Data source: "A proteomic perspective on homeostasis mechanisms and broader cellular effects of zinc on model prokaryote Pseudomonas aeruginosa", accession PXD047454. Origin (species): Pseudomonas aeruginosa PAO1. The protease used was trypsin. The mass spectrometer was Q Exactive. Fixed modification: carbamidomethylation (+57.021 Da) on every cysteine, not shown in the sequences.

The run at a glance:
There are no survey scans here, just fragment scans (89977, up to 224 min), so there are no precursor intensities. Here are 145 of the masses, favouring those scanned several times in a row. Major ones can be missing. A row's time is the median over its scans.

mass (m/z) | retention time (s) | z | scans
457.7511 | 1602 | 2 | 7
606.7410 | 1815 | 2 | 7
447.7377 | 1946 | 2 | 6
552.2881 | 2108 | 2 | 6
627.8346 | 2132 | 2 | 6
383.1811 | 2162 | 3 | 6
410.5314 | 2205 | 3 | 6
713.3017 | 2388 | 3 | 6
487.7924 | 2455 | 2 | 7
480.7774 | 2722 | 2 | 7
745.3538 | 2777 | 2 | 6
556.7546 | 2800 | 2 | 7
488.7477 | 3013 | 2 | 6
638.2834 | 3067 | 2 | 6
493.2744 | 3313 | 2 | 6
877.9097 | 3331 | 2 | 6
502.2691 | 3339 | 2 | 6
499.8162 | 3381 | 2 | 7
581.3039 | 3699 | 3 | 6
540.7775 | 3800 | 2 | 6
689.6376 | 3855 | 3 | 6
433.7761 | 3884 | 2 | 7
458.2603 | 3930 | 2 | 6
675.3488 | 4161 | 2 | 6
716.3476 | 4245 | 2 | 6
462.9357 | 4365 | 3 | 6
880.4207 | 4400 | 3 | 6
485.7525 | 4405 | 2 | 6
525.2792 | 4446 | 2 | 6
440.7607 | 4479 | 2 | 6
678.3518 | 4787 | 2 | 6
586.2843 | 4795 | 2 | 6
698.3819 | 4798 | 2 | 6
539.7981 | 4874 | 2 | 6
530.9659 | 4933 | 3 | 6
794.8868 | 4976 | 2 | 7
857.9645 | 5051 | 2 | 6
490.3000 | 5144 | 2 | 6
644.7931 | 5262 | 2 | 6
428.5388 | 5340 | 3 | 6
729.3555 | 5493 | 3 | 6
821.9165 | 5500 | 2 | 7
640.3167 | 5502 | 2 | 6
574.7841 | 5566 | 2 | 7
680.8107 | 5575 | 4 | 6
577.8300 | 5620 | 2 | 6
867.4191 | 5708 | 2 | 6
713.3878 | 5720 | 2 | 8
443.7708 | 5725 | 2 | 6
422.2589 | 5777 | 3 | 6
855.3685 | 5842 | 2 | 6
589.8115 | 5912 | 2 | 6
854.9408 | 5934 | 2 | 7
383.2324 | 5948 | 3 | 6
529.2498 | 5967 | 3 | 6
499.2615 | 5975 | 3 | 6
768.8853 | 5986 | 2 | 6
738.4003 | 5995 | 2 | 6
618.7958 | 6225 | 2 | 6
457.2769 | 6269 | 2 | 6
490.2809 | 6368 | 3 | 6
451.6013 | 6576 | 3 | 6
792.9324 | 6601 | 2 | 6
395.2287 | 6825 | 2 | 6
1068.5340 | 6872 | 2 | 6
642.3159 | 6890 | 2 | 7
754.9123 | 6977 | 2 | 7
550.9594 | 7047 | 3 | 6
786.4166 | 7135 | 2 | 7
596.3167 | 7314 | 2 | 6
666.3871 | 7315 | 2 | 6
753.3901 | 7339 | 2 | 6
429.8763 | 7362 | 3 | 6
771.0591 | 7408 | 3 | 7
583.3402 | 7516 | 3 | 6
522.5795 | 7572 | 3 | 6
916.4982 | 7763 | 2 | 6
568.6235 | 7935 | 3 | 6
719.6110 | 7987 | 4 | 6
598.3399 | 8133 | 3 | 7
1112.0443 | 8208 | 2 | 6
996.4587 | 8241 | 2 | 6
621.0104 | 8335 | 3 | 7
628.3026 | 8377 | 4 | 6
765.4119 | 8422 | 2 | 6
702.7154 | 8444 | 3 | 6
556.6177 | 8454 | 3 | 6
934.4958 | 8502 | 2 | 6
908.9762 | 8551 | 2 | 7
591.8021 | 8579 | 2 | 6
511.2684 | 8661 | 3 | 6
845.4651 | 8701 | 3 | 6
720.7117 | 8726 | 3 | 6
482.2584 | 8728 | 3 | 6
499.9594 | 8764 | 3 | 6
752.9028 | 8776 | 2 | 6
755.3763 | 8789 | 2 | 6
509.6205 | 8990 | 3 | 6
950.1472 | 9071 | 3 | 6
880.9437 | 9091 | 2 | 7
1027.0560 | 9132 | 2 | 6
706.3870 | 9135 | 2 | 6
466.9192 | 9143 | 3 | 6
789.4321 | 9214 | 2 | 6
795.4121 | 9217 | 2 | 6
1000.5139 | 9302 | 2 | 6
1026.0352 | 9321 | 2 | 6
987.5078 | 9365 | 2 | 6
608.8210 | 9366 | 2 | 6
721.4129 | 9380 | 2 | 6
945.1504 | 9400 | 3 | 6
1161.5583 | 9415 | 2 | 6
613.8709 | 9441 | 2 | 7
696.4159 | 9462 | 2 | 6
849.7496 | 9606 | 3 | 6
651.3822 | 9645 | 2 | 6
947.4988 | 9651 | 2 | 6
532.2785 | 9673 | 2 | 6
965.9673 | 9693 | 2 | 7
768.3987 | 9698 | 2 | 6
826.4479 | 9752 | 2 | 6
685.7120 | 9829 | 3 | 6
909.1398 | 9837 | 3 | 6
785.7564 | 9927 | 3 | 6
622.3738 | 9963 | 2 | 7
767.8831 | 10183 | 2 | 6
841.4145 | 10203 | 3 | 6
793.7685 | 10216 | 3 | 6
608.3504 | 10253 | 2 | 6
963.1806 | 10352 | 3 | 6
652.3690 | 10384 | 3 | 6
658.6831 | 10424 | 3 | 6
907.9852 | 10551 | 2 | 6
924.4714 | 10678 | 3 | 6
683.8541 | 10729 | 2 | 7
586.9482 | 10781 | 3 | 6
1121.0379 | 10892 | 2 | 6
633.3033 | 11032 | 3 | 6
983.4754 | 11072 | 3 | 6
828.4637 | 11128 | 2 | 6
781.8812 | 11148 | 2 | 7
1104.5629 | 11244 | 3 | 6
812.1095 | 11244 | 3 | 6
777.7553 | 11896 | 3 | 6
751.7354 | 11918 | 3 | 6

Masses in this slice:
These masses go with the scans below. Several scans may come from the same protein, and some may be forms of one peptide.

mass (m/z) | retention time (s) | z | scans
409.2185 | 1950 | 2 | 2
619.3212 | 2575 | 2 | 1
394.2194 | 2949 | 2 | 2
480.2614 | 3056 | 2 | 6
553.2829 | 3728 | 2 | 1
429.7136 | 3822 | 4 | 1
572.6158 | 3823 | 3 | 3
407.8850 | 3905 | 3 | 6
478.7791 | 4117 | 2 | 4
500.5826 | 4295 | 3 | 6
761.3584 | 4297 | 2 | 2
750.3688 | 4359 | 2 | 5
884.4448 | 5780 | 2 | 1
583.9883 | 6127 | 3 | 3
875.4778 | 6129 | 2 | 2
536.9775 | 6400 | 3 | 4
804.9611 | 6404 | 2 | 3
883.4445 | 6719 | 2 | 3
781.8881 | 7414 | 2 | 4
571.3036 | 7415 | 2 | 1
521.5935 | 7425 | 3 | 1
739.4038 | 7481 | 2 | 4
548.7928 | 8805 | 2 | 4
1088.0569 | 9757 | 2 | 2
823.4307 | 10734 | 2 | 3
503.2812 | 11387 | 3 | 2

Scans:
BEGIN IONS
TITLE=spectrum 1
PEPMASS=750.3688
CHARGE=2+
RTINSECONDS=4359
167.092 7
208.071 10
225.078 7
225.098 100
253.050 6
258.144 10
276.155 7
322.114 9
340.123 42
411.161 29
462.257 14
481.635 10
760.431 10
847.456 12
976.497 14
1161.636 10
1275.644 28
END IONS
Peak annotations: y2 +EK = 276.155; y4 +SV = 462.257; y7 +NAL = 760.431; y8 +S = 847.456; y9 +E = 976.497; y12 +DAL = 1275.644; b2 +SH = 225.098; b3 +D = 340.123; b4 +A = 411.161; y2-H2O = 258.144; b3-H2O = 322.114
Possible sequences: {"SHDALESNALSVEK": 0.99}

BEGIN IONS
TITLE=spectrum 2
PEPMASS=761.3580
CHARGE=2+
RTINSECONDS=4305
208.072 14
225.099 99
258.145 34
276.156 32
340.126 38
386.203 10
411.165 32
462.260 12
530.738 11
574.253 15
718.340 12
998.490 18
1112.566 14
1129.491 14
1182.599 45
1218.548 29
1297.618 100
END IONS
Compared with scan 1, this peptide measures about 21.98 Da heavier. Recurring here: that scan's b2, b3, b4, y2 and y4. Moved by the same mass: scan 1's y12 to 1297.618.
Peak annotations: y2 +EK = 276.156; y4 +SV = 462.260; y11 = 1182.599; y12 +D = 1297.618; b2 +SH = 225.099; b3 +D = 340.126; b4 +A = 411.165; b10²⁺ = 530.738; b11²⁺ +S = 574.253; y2-H2O = 258.145; b11-H2O = 1129.491; SNAL internal = 386.203
Possible sequences: {"SHDALESNALSVEK + a sodium ion in place of a proton (+21.982 Da) (site open)": 0.90}

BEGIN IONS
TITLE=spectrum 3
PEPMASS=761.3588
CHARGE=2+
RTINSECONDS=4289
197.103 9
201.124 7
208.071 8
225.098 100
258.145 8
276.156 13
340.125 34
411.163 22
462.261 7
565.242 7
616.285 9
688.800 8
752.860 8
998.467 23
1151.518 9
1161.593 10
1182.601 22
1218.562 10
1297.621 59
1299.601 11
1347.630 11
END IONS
Peak annotations: y2 +EK = 276.156; y4 +SV = 462.261; y9 = 998.467; y11 +AL = 1182.601; y12 +D = 1297.621; b2 +SH = 225.098; b3 +D = 340.125; b4 +A = 411.163; y2-H2O = 258.145; b11-H2O²⁺ = 565.242; a2 = 197.103; parent-NH3²⁺ = 752.860; LS internal = 201.124
Possible sequences: {"SHDALESNALSVEK plus a sodium ion in place of a proton (+21.982 Da), site not determined": 0.40, "none of these": 0.60}

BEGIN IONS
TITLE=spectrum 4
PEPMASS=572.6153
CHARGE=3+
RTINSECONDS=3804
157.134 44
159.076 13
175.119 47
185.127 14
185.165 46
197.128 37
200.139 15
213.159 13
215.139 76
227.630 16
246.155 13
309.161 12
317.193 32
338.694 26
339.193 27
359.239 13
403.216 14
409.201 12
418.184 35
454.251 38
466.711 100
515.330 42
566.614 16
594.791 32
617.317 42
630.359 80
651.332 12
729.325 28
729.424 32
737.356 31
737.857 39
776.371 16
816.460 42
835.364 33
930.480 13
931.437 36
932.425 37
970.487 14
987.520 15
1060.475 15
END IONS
Peak annotations: y1 +R = 175.119; y2 +A = 246.155; y3 +A = 317.193; y4 +H = 454.251; y4²⁺ = 227.630; y5 +Y = 617.317; y5²⁺ = 309.161; y7²⁺ +AE = 409.201; y8 +N = 931.437; y9 +E = 1060.475; y10²⁺ +K = 594.791; y11²⁺ +L = 651.332; y13²⁺ +GD = 737.356; b9 = 970.487; y6-NH3 = 729.325; a2 = 215.139; parent-H2O³⁺ = 566.614; y13²⁺ M+1 = 737.857
Possible sequences: {"ELGDLKENAEYHAAR": 0.99}

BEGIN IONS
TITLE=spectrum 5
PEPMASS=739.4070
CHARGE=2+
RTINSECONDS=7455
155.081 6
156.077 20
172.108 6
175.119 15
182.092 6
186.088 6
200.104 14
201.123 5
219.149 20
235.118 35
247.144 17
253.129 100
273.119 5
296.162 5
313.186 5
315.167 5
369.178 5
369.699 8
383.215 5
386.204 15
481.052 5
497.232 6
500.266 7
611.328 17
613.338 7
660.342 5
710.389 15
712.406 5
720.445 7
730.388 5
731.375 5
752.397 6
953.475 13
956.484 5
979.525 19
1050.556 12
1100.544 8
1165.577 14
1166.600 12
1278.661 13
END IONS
Peak annotations: y1 +H = 156.077; y2 +P = 253.129; y7 = 752.397; b2 +LS = 201.123; b3 +N = 315.167; b4 +A = 386.204; b6 +QV = 613.338; y2-H2O = 235.118; b4-NH3 = 369.178; b5-NH3 = 497.232; SNA internal = 273.119
Possible sequences: {"LSNAQVIDVTAIPH": 0.99}

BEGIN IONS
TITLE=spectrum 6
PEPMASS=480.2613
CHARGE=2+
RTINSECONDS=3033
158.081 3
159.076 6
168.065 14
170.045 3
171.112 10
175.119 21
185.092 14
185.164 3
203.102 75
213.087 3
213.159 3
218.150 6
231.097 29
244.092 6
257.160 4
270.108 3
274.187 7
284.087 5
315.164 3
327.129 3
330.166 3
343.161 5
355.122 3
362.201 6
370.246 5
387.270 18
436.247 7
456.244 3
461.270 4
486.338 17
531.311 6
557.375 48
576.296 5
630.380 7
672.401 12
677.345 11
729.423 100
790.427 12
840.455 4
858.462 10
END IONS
Peak annotations: y1 +R = 175.119; y2 +V = 274.187; y3 +L = 387.270; y4 +V = 486.338; y5 +A = 557.375; y6 +D = 672.401; y7 +G = 729.423; y8 +E = 858.462; b2 +TE = 231.097; y2-NH3 = 257.160; y3-NH3 = 370.246; y8-H2O = 840.455; b2-H2O = 213.087; b3-H2O = 270.108; a2 = 203.102; AV internal = 171.112; VL-CO internal = 185.164; VL internal = 213.159; GDA internal = 244.092; GDAV internal = 343.161
Possible sequences: {"TEGDAVLVR": 0.99}

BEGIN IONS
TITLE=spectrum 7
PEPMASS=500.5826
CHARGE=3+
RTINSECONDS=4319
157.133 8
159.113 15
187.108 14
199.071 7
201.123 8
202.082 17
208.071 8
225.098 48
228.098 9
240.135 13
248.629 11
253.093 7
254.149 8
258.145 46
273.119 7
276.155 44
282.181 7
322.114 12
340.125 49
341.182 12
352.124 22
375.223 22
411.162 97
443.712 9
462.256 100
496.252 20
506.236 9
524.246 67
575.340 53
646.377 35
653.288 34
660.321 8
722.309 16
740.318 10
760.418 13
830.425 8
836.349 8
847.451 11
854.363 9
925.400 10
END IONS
Same neutral mass as scan 1, in a different charge state. The peaks in common include that scan's b2, b3, b4, y2, y4, y7 and y8.
Peak annotations: y2 +EK = 276.155; y3 +V = 375.223; y4 +S = 462.256; y5 +L = 575.340; y6 +A = 646.377; y7 +N = 760.418; y8 +S = 847.451; b2 +SH = 225.098; b3 +D = 340.125; b4 +A = 411.162; b5 +L = 524.246; b6 +E = 653.288; b7 +S = 740.318; b8 +N = 854.363; b9 +A = 925.400; y2-H2O = 258.145; y8-NH3 = 830.425; b3-H2O = 322.114; b5-H2O = 506.236; b7-H2O = 722.309; b8-H2O = 836.349; a5 = 496.252; SV-CO internal = 159.113; SV internal = 187.108; LS internal = 201.123; SN internal = 202.082; HD internal = 253.093; SNA internal = 273.119
Possible sequences: {"SHDALESNALSVEK": 0.99}

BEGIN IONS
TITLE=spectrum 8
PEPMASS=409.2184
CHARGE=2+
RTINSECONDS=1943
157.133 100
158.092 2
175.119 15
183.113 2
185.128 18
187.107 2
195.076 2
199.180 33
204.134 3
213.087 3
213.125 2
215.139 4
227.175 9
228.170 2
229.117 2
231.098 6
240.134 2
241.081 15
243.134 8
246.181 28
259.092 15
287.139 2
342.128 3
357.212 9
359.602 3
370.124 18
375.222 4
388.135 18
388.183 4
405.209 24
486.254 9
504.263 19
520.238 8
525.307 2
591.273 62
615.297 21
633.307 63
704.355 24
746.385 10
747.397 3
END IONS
Peak annotations: y2 +VK = 246.181; y3 +E = 375.222; y4 +E = 504.263; y5 +E = 633.307; y6 +L = 746.385; b2 +AL = 185.128; y2-H2O = 228.170; y3-H2O = 357.212; y4-H2O = 486.254; y5-H2O = 615.297; a2 = 157.133; LE-CO internal = 215.139; EV internal = 229.117; EE-CO internal = 231.098; EE-H2O internal = 241.081; LE internal = 243.134; EE internal = 259.092; EEE-H2O internal = 370.124; EEE internal = 388.135
Possible sequences: {"ALEEEVK": 0.99}
Probably mixed in: LLADTER, charge 2, m/z 409.22; its peaks: y1 = 175.119; b2 = 227.175; y3 = 405.209; y4 = 520.238; y5 = 591.273; y6 = 704.355

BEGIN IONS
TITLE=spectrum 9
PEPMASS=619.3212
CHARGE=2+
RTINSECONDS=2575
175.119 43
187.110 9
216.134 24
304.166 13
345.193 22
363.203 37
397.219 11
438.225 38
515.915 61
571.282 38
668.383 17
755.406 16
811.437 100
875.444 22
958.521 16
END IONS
Peak annotations: y1 +R = 175.119; y8 = 875.444; y8²⁺ = 438.225; b2 +SK = 216.134; b3 +F = 363.203; y8-CH4SO = 811.437; b3-H2O = 345.193
Possible sequences: {"SKFPM(ox)TVQGAR": 0.90}

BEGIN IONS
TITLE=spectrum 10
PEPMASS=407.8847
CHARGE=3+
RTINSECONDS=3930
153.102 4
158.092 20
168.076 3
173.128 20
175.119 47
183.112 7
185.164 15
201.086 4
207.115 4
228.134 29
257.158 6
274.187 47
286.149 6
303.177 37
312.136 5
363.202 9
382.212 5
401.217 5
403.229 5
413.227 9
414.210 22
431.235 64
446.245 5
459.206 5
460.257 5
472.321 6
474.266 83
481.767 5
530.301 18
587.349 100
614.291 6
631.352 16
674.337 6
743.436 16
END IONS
Peak annotations: y1 +R = 175.119; y3 +GA = 303.177; y4 +Q = 431.235; y5 +V = 530.301; y6 +T = 631.352; b3 +SKF = 363.202; b4 +P = 460.257; y1-NH3 = 158.092; y3-NH3 = 286.149; y4-H2O = 413.227; y4-NH3 = 414.210; b6-H2O = 674.337; PMTVQG internal = 614.291
Possible sequences: {"SKFPMTVQGAR": 0.99}

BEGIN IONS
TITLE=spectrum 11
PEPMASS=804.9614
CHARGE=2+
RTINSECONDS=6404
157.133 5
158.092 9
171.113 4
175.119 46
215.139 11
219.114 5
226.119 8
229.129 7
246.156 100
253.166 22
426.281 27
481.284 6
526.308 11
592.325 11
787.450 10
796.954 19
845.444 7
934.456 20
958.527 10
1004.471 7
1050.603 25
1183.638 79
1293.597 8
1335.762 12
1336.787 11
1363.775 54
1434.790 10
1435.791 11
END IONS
Peak annotations: y1 +R = 175.119; y2 +A = 246.156; y8 = 845.444; y9 +I = 958.527; y11 +PQ = 1183.638; y11²⁺ = 592.325; b4 = 426.281; b10 = 1050.603; b13 +IAE = 1363.775; b14 +A = 1434.790; y1-NH3 = 158.092; y2-NH3 = 229.129; y13-NH3 = 1435.791; b9-H2O²⁺ = 481.284; PQ internal = 226.119
Possible sequences: {"GVLRPQISQAIAEAR": 0.90}

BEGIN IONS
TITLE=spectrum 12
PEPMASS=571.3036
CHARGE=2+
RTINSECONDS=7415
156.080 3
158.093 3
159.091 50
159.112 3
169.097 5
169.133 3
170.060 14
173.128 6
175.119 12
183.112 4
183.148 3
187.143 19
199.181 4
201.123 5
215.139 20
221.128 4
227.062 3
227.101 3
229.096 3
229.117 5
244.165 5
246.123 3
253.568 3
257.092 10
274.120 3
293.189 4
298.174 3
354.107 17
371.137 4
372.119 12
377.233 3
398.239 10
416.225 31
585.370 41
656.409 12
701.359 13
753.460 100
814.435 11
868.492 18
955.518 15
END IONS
Peak annotations: y1 +R = 175.119; y5 = 585.370; y5²⁺ = 293.189; y6 +A = 656.409; y7 +P = 753.460; y7²⁺ = 377.233; y8 +D = 868.492; y9 +S = 955.518; b2 +WS = 274.120; y1-NH3 = 158.093; b3-H2O = 371.137; a2 = 246.123; PA internal = 169.097; SL-CO internal = 173.128; SL-H2O internal = 183.112; SL internal = 201.123; PSL internal = 298.174; imm W = 159.091
Possible sequences: {"WSDPAPSLLR": 0.99}

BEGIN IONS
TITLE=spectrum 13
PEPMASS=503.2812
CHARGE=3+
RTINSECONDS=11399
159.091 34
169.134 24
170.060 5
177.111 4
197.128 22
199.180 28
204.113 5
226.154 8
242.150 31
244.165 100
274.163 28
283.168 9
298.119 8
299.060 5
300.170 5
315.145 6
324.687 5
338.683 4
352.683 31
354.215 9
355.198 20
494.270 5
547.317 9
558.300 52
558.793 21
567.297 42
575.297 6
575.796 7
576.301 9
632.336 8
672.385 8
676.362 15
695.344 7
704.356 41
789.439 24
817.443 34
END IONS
Peak annotations: nothing assigned
Possible sequences: no reliable match

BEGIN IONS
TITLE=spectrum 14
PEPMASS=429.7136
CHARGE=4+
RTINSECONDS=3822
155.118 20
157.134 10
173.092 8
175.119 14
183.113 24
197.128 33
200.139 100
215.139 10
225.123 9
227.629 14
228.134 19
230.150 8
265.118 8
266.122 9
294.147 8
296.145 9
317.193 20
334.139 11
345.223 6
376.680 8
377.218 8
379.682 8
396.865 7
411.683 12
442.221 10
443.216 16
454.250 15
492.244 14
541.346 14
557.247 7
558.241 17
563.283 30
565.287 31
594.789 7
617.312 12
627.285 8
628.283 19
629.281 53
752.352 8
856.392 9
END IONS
The same neutral mass as scan 4, at another charge and at about the same time. Recurring here: that scan's y1, y3, y4, y4²⁺, y5 and y10²⁺.
Peak annotations: y1 +R = 175.119; y3 +AA = 317.193; y4 +H = 454.250; y4²⁺ = 227.629; y5 +Y = 617.312; y10²⁺ = 594.789; y10³⁺ = 396.865; b2-H2O = 225.123; a2 = 215.139
Possible sequences: {"ELGDLKENAEYHAAR": 0.90}

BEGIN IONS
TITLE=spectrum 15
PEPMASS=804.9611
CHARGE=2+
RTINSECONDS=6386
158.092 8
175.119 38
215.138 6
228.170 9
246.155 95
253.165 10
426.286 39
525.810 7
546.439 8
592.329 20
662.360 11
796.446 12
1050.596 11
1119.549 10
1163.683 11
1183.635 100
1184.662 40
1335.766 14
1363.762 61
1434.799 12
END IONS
The same precursor as scan 11 and at about the same time. The peaks in common include scan 11's b4, b10, b13, b14, y1, y2, y11 and y11²⁺.
Peak annotations: y1 +R = 175.119; y2 +A = 246.155; y11 = 1183.635; y11²⁺ = 592.329; b4 = 426.286; b10 = 1050.596; b10²⁺ = 525.810; b11 +I = 1163.683; b13 +AE = 1363.762; b14 +A = 1434.799; y1-NH3 = 158.092; a13 = 1335.766; parent-NH3²⁺ = 796.446
Possible sequences: {"GVLRPQISQAIAEAR": 0.90}

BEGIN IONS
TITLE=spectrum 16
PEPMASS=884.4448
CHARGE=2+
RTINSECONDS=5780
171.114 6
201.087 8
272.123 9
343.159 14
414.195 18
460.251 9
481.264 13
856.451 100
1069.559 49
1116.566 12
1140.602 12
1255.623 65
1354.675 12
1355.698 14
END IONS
Peak annotations: y4 = 460.251; y8 = 856.451; y11 +GGV = 1069.559; y12 +A = 1140.602; y13 +D = 1255.623; y14 +V = 1354.675; b4 = 343.159; b5 +A = 414.195; AV internal = 171.114; AE internal = 201.087; AAE internal = 272.123
Possible sequences: {"AAAEAVDAGGVPLGEGEVR": 0.90}

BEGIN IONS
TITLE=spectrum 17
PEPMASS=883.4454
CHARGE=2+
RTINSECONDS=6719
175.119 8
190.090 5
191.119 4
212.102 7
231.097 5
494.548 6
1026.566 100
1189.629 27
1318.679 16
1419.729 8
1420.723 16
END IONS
Peak annotations: y1 +R = 175.119; y10 = 1026.566; y11 +Y = 1189.629; y12 +E = 1318.679; y13 +T = 1419.729; a2 = 191.119; PN internal = 212.102; TE internal = 231.097
Possible sequences: {"AFQTEYPNGQASALIR": 0.90}

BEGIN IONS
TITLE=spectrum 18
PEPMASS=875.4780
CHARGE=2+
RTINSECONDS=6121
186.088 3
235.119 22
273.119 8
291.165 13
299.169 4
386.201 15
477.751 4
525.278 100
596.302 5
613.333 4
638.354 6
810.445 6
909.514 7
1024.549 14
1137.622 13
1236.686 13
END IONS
Against scan 5, the neutral mass is about 272.14 Da heavier. Recurring here: scan 5's b4 and b6. Moved by the same mass: that scan's y2 to 525.278 (y5 here), y7 to 1024.549 (y10 here).
Peak annotations: y3 +SGK = 291.165; y5 +PH = 525.278; y6 +I = 638.354; y8 +TA = 810.445; y9 +V = 909.514; y10 +D = 1024.549; y11 +I = 1137.622; y12 +V = 1236.686; b4 = 386.201; b6 +QV = 613.333; b6-NH3 = 596.302; NA internal = 186.088; PH internal = 235.119; SNA internal = 273.119; AQV internal = 299.169
Possible sequences: {"LSNAQVIDVTAIPHSGK": 0.99}

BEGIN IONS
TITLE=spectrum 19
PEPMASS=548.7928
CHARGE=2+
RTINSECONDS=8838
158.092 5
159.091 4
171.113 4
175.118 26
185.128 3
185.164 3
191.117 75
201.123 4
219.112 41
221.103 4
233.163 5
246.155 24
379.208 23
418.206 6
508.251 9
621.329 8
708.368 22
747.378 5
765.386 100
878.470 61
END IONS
Peak annotations: y1 +R = 175.118; y3 +GF = 379.208; y4 +E = 508.251; y5 +L = 621.329; y6 +S = 708.368; y7 +G = 765.386; y8 +L = 878.470; b2 +AF = 219.112; y1-NH3 = 158.092; y7-H2O = 747.378; a2 = 191.117; LG internal = 171.113; SL internal = 201.123
Possible sequences: {"AFLGSLEGFR": 0.99}

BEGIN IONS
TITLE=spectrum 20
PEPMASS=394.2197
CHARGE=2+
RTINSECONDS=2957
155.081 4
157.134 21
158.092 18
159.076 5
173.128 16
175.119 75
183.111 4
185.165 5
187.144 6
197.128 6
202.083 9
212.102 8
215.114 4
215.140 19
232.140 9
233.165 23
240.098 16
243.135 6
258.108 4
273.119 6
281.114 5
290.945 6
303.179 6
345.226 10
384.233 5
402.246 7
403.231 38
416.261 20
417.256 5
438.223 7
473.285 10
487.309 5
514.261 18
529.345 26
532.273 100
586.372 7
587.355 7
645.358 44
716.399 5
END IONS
Peak annotations: y1 +R = 175.119; y3 +ID = 403.231; y4 +E = 532.273; y5 +I = 645.358; y6 +A = 716.399; y1-NH3 = 158.092; y2-NH3 = 273.119; y4-H2O = 514.261; IE-CO internal = 215.140; IE internal = 243.135
Possible sequences: {"AAIEIDR": 0.90}

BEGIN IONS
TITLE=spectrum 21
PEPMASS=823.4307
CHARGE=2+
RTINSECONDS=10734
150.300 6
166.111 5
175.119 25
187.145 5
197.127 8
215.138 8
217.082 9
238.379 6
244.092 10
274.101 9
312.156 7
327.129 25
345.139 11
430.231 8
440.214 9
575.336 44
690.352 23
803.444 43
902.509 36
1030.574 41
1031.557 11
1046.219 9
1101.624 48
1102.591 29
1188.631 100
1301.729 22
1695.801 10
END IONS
Peak annotations: y1 +R = 175.119; y4 +WTL = 575.336; y5 +D = 690.352; y6 +L = 803.444; y7 +V = 902.509; y8 +Q = 1030.574; y9 +A = 1101.624; y10 +S = 1188.631; y11 +L = 1301.729; b3 +AGD = 244.092; b4 +T = 345.139; b4-H2O = 327.129; b5-H2O = 440.214; TL-CO internal = 187.145; TL-H2O internal = 197.127; TL internal = 215.138; DT internal = 217.082; GDT internal = 274.101
Possible sequences: {"AGDTLSAQVLDWTLR": 0.99}

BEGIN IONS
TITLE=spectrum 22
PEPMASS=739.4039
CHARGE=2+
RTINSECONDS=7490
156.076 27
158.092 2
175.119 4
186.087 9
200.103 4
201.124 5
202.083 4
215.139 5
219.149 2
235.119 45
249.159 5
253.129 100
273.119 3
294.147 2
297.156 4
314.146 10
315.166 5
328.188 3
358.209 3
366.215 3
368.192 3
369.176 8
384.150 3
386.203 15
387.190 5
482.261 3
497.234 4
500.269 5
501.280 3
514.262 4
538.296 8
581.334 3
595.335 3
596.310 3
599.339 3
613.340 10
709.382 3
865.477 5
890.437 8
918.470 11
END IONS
Same precursor as scan 5. Recurring here: scan 5's b2, b3, b4, y1 and y2.
Peak annotations: y1 +H = 156.076; y2 +P = 253.129; y3 +I = 366.215; y5 +TA = 538.296; y8 +IDV = 865.477; b2 +LS = 201.124; b3 +N = 315.166; b4 +A = 386.203; b5 +Q = 514.262; y2-H2O = 235.119; b3-H2O = 297.156; b4-H2O = 368.192; b4-NH3 = 369.176; b5-NH3 = 497.234; b7-NH3 = 709.382; a4 = 358.209; NA-CO internal = 158.092; NA internal = 186.087; AQ internal = 200.103; SN internal = 202.083; SNA internal = 273.119; NAQ internal = 314.146; VID internal = 328.188; DVTA internal = 387.190
Possible sequences: {"LSNAQVIDVTAIPH": 0.99}

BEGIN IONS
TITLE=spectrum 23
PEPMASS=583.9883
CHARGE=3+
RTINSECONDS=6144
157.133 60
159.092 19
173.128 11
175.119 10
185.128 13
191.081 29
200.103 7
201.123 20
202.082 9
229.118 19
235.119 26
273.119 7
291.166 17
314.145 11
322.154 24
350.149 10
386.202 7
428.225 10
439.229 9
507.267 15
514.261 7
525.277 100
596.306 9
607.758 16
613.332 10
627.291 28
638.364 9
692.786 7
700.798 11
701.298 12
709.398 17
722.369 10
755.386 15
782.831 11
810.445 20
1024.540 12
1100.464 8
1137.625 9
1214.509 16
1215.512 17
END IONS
Same neutral mass as scan 18, at another charge and at about the same time. The peaks in common include scan 18's b4, b6, y3, y5, y6, y8, y10 and y11.
Peak annotations: y3 +SGK = 291.166; y4 +H = 428.225; y5 +P = 525.277; y6 +I = 638.364; y7 +A = 709.398; y8 +T = 810.445; y10 +DV = 1024.540; y11 +I = 1137.625; b2 +LS = 201.123; b4 +NA = 386.202; b5 +Q = 514.261; b6 +V = 613.332; y5-H2O = 507.267; b6-NH3 = 596.306; a2 = 173.128; AQ internal = 200.103; SN internal = 202.082; ID internal = 229.118; PH internal = 235.119; SNA internal = 273.119; NAQ internal = 314.145
Possible sequences: {"LSNAQVIDVTAIPHSGK": 0.99}
Probably mixed in: AIYWNDDDKGMTYR, charge 3, m/z 583.26; its peaks: y1 = 175.119; b2 = 185.128; y3 = 439.229; y5 = 627.291; y6 = 755.386; y9 = 1100.464; y10 = 1214.509

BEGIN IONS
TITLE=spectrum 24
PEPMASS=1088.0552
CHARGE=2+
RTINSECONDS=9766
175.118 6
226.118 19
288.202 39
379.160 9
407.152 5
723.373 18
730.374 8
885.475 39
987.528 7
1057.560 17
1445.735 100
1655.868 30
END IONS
Peak annotations: y1 +R = 175.118; y2 +L = 288.202; y9 = 885.475; y11 +AT = 1057.560; y14 +PQY = 1445.735; y14²⁺ = 723.373; y16 +PL = 1655.868; b7 = 730.374; PQ internal = 226.118; GSDF internal = 407.152
Possible sequences: {"LGSDFPLPQYATPGSAGLDLR": 0.90}

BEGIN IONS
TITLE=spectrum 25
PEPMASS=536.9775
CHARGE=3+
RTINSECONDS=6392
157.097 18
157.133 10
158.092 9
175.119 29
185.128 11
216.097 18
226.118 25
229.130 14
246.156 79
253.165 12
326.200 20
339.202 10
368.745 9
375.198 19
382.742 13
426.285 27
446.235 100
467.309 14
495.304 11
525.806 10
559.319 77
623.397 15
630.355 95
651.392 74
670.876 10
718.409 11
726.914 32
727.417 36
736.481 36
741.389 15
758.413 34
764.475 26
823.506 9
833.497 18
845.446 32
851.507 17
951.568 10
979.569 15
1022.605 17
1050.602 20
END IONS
The same neutral mass as scan 11, at another charge and at about the same time. Shared peaks include scan 11's b4, b10, y1, y2 and y8.
Peak annotations: y1 +R = 175.119; y2 +A = 246.156; y3 +E = 375.198; y4 +A = 446.235; y5 +I = 559.319; y6 +A = 630.355; y7 +Q = 758.413; y8 +S = 845.446; y13²⁺ = 726.914; b2 +GV = 157.097; b4 +LR = 426.285; b6 +PQ = 651.392; b6²⁺ = 326.200; b7 +I = 764.475; b7²⁺ = 382.742; b8 +S = 851.507; b9 +Q = 979.569; b10 +A = 1050.602; b10²⁺ = 525.806; y1-NH3 = 158.092; y2-NH3 = 229.130; y7-NH3 = 741.389; y13-NH3²⁺ = 718.409; b5-H2O²⁺ = 253.165; b8-H2O = 833.497; a6 = 623.397; a7 = 736.481; a9 = 951.568; a10 = 1022.605; AI-CO internal = 157.133; AI internal = 185.128; SQ internal = 216.097; PQ internal = 226.118; PQI internal = 339.202; LRPQ internal = 495.304; y13²⁺ M+1 = 727.417
Possible sequences: {"GVLRPQISQAIAEAR": 0.99}

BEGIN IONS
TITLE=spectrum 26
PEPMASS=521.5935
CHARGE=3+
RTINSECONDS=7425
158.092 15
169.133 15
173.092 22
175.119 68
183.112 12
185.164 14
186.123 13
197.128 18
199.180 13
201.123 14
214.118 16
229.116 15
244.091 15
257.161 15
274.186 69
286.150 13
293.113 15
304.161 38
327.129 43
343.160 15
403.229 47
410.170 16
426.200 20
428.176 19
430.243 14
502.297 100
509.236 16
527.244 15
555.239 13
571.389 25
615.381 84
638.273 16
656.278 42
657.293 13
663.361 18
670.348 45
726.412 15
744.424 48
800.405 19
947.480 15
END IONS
Peak annotations: y1 +R = 175.119; y2 +V = 274.186; y3 +E = 403.229; y4 +V = 502.297; y5 +I = 615.381; y6 +E = 744.424; b5 = 428.176; b6 +V = 527.244; y1-NH3 = 158.092; y2-NH3 = 257.161; y6-H2O = 726.412; b5-H2O = 410.170; b6-H2O = 509.236; b7-H2O = 638.273; VE-CO internal = 201.123; VE internal = 229.116; EY internal = 293.113; PGGD internal = 327.129; PGGDV internal = 426.200; PGGDVE internal = 555.239
Possible sequences: {"TPGGDVEYEIVEVR": 0.99}

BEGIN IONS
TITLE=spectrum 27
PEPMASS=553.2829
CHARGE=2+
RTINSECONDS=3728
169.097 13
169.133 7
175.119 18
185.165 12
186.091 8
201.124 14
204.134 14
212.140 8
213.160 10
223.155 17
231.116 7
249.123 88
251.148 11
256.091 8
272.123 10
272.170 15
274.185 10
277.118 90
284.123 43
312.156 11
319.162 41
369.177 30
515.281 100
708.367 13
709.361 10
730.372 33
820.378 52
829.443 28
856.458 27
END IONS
Peak annotations: y2 +GK = 204.134; y3 +D = 319.162; y5 +PV = 515.281; y7 +SQ = 730.372; y8 +V = 829.443; b2 +FE = 277.118; a2 = 249.123; VDG internal = 272.123; PVD internal = 312.156; PVDG internal = 369.177
Possible sequences: {"FEVSQPVDGK": 0.90}

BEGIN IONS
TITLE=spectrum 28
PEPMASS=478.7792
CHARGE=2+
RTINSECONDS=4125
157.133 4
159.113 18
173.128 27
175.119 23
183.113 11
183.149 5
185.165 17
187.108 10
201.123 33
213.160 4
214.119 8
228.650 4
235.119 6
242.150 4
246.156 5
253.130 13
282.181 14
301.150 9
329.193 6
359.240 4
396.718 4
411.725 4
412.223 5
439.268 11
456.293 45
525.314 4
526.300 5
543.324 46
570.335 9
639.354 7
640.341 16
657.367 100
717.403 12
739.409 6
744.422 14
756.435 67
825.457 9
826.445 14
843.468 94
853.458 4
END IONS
Peak annotations: y1 +R = 175.119; y2 +A = 246.156; y3 +I = 359.240; y4 +P = 456.293; y4²⁺ = 228.650; y5 +S = 543.324; y6 +N = 657.367; y7 +V = 756.435; y8 +S = 843.468; b2 +IS = 201.123; y4-NH3 = 439.268; y5-H2O = 525.314; y5-NH3 = 526.300; y6-H2O = 639.354; y6-NH3 = 640.341; y7-NH3 = 739.409; y8-H2O = 825.457; y8-NH3 = 826.445; b2-H2O = 183.113; b3-H2O = 282.181; a2 = 173.128; SV-CO internal = 159.113; SV internal = 187.108; VN internal = 214.119; SVN internal = 301.150
Possible sequences: {"ISVNSPIAR": 0.99}

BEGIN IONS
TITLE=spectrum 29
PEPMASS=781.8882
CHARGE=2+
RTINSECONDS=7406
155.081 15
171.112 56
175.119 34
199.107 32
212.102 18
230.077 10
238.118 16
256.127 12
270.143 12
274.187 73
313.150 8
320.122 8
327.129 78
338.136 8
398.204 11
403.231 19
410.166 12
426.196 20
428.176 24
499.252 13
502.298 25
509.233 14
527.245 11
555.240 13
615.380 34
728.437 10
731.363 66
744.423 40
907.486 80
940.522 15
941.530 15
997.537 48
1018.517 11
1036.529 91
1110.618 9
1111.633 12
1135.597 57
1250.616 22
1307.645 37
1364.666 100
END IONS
The same neutral mass as scan 26, at another charge and at about the same time. Recurring here: scan 26's b5, b6, y1, y2, y3, y4, y5 and y6.
Peak annotations: y1 +R = 175.119; y2 +V = 274.187; y3 +E = 403.231; y4 +V = 502.298; y5 +I = 615.380; y6 +E = 744.423; y7 +Y = 907.486; y8 +E = 1036.529; y9 +V = 1135.597; y10 +D = 1250.616; y11 +G = 1307.645; y12 +G = 1364.666; y13²⁺ +P = 731.363; b2 +TP = 199.107; b3 +G = 256.127; b4 +G = 313.150; b5 +D = 428.176; b6 +V = 527.245; y8-H2O = 1018.517; b3-H2O = 238.118; b5-H2O = 410.166; b6-H2O = 509.233; a2 = 171.112; a6 = 499.252; PG internal = 155.081; PGG internal = 212.102; GGD internal = 230.077; PGGD internal = 327.129; PGGDV internal = 426.196; PGGDVE internal = 555.240
Possible sequences: {"TPGGDVEYEIVEVR": 0.99}

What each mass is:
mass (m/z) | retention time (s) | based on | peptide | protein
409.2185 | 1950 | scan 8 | ALEEEVK | greA
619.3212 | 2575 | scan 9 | SKFPM(ox)TVQGAR | greA
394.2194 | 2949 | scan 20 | AAIEIDR | rplT
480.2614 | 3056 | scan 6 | TEGDAVLVR | greA
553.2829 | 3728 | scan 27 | FEVSQPVDGK | ABC-type transport auxiliary lipoprotein component domain-containing protein (Q9HZ26)
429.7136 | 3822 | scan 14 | ELGDLKENAEYHAAR | greA
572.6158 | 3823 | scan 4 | ELGDLKENAEYHAAR | greA
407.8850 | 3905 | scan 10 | SKFPMTVQGAR | greA
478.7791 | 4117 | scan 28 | ISVNSPIAR | greA
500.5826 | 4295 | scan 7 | SHDALESNALSVEK | rpmF
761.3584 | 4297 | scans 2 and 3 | SHDALESNALSVEK plus a sodium ion in place of a proton (+21.982 Da), site not determined | rpmF
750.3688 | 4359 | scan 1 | SHDALESNALSVEK | rpmF
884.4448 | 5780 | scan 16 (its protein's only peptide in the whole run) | AAAEAVDAGGVPLGEGEVR | clpV1 (rests on one peptide)
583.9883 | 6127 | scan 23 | LSNAQVIDVTAIPHSGK | greA
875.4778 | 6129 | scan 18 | LSNAQVIDVTAIPHSGK | greA
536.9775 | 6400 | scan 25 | GVLRPQISQAIAEAR | greA
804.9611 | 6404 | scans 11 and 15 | GVLRPQISQAIAEAR | greA
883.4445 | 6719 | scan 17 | AFQTEYPNGQASALIR | ABC-type transport auxiliary lipoprotein component domain-containing protein (Q9HZ26)
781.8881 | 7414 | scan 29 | TPGGDVEYEIVEVR | greA
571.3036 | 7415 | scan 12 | WSDPAPSLLR | ABC-type transport auxiliary lipoprotein component domain-containing protein (Q9HZ26)
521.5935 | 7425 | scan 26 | TPGGDVEYEIVEVR | greA
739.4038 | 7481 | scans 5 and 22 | LSNAQVIDVTAIPH | greA
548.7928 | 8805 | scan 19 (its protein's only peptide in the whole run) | AFLGSLEGFR | MAPEG family protein (Q9I5Z6) (rests on one peptide)
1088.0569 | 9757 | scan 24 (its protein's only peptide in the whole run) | LGSDFPLPQYATPGSAGLDLR | dut (rests on one peptide)
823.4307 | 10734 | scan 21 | AGDTLSAQVLDWTLR | ABC-type transport auxiliary lipoprotein component domain-containing protein (Q9HZ26)
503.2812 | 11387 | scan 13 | no label | -

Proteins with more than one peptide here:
- Scans 4, 5, 6, 8, 9, 10, 11, 14, 15, 18, 22, 23, 25, 26, 28 and 29: 9 peptides of Transcription elongation factor GreA (greA, Q9HV46). These scans cover residues 2-19, 23-52, 69-85, 120-128 and 134-156 of its 158 residues.
- Scans 12, 17, 21 and 27: 4 peptides of ABC-type transport auxiliary lipoprotein component domain-containing protein (PA3214, Q9HZ26). These scans cover residues 91-100, 135-150, 169-178 and 190-204 of its 214 residues.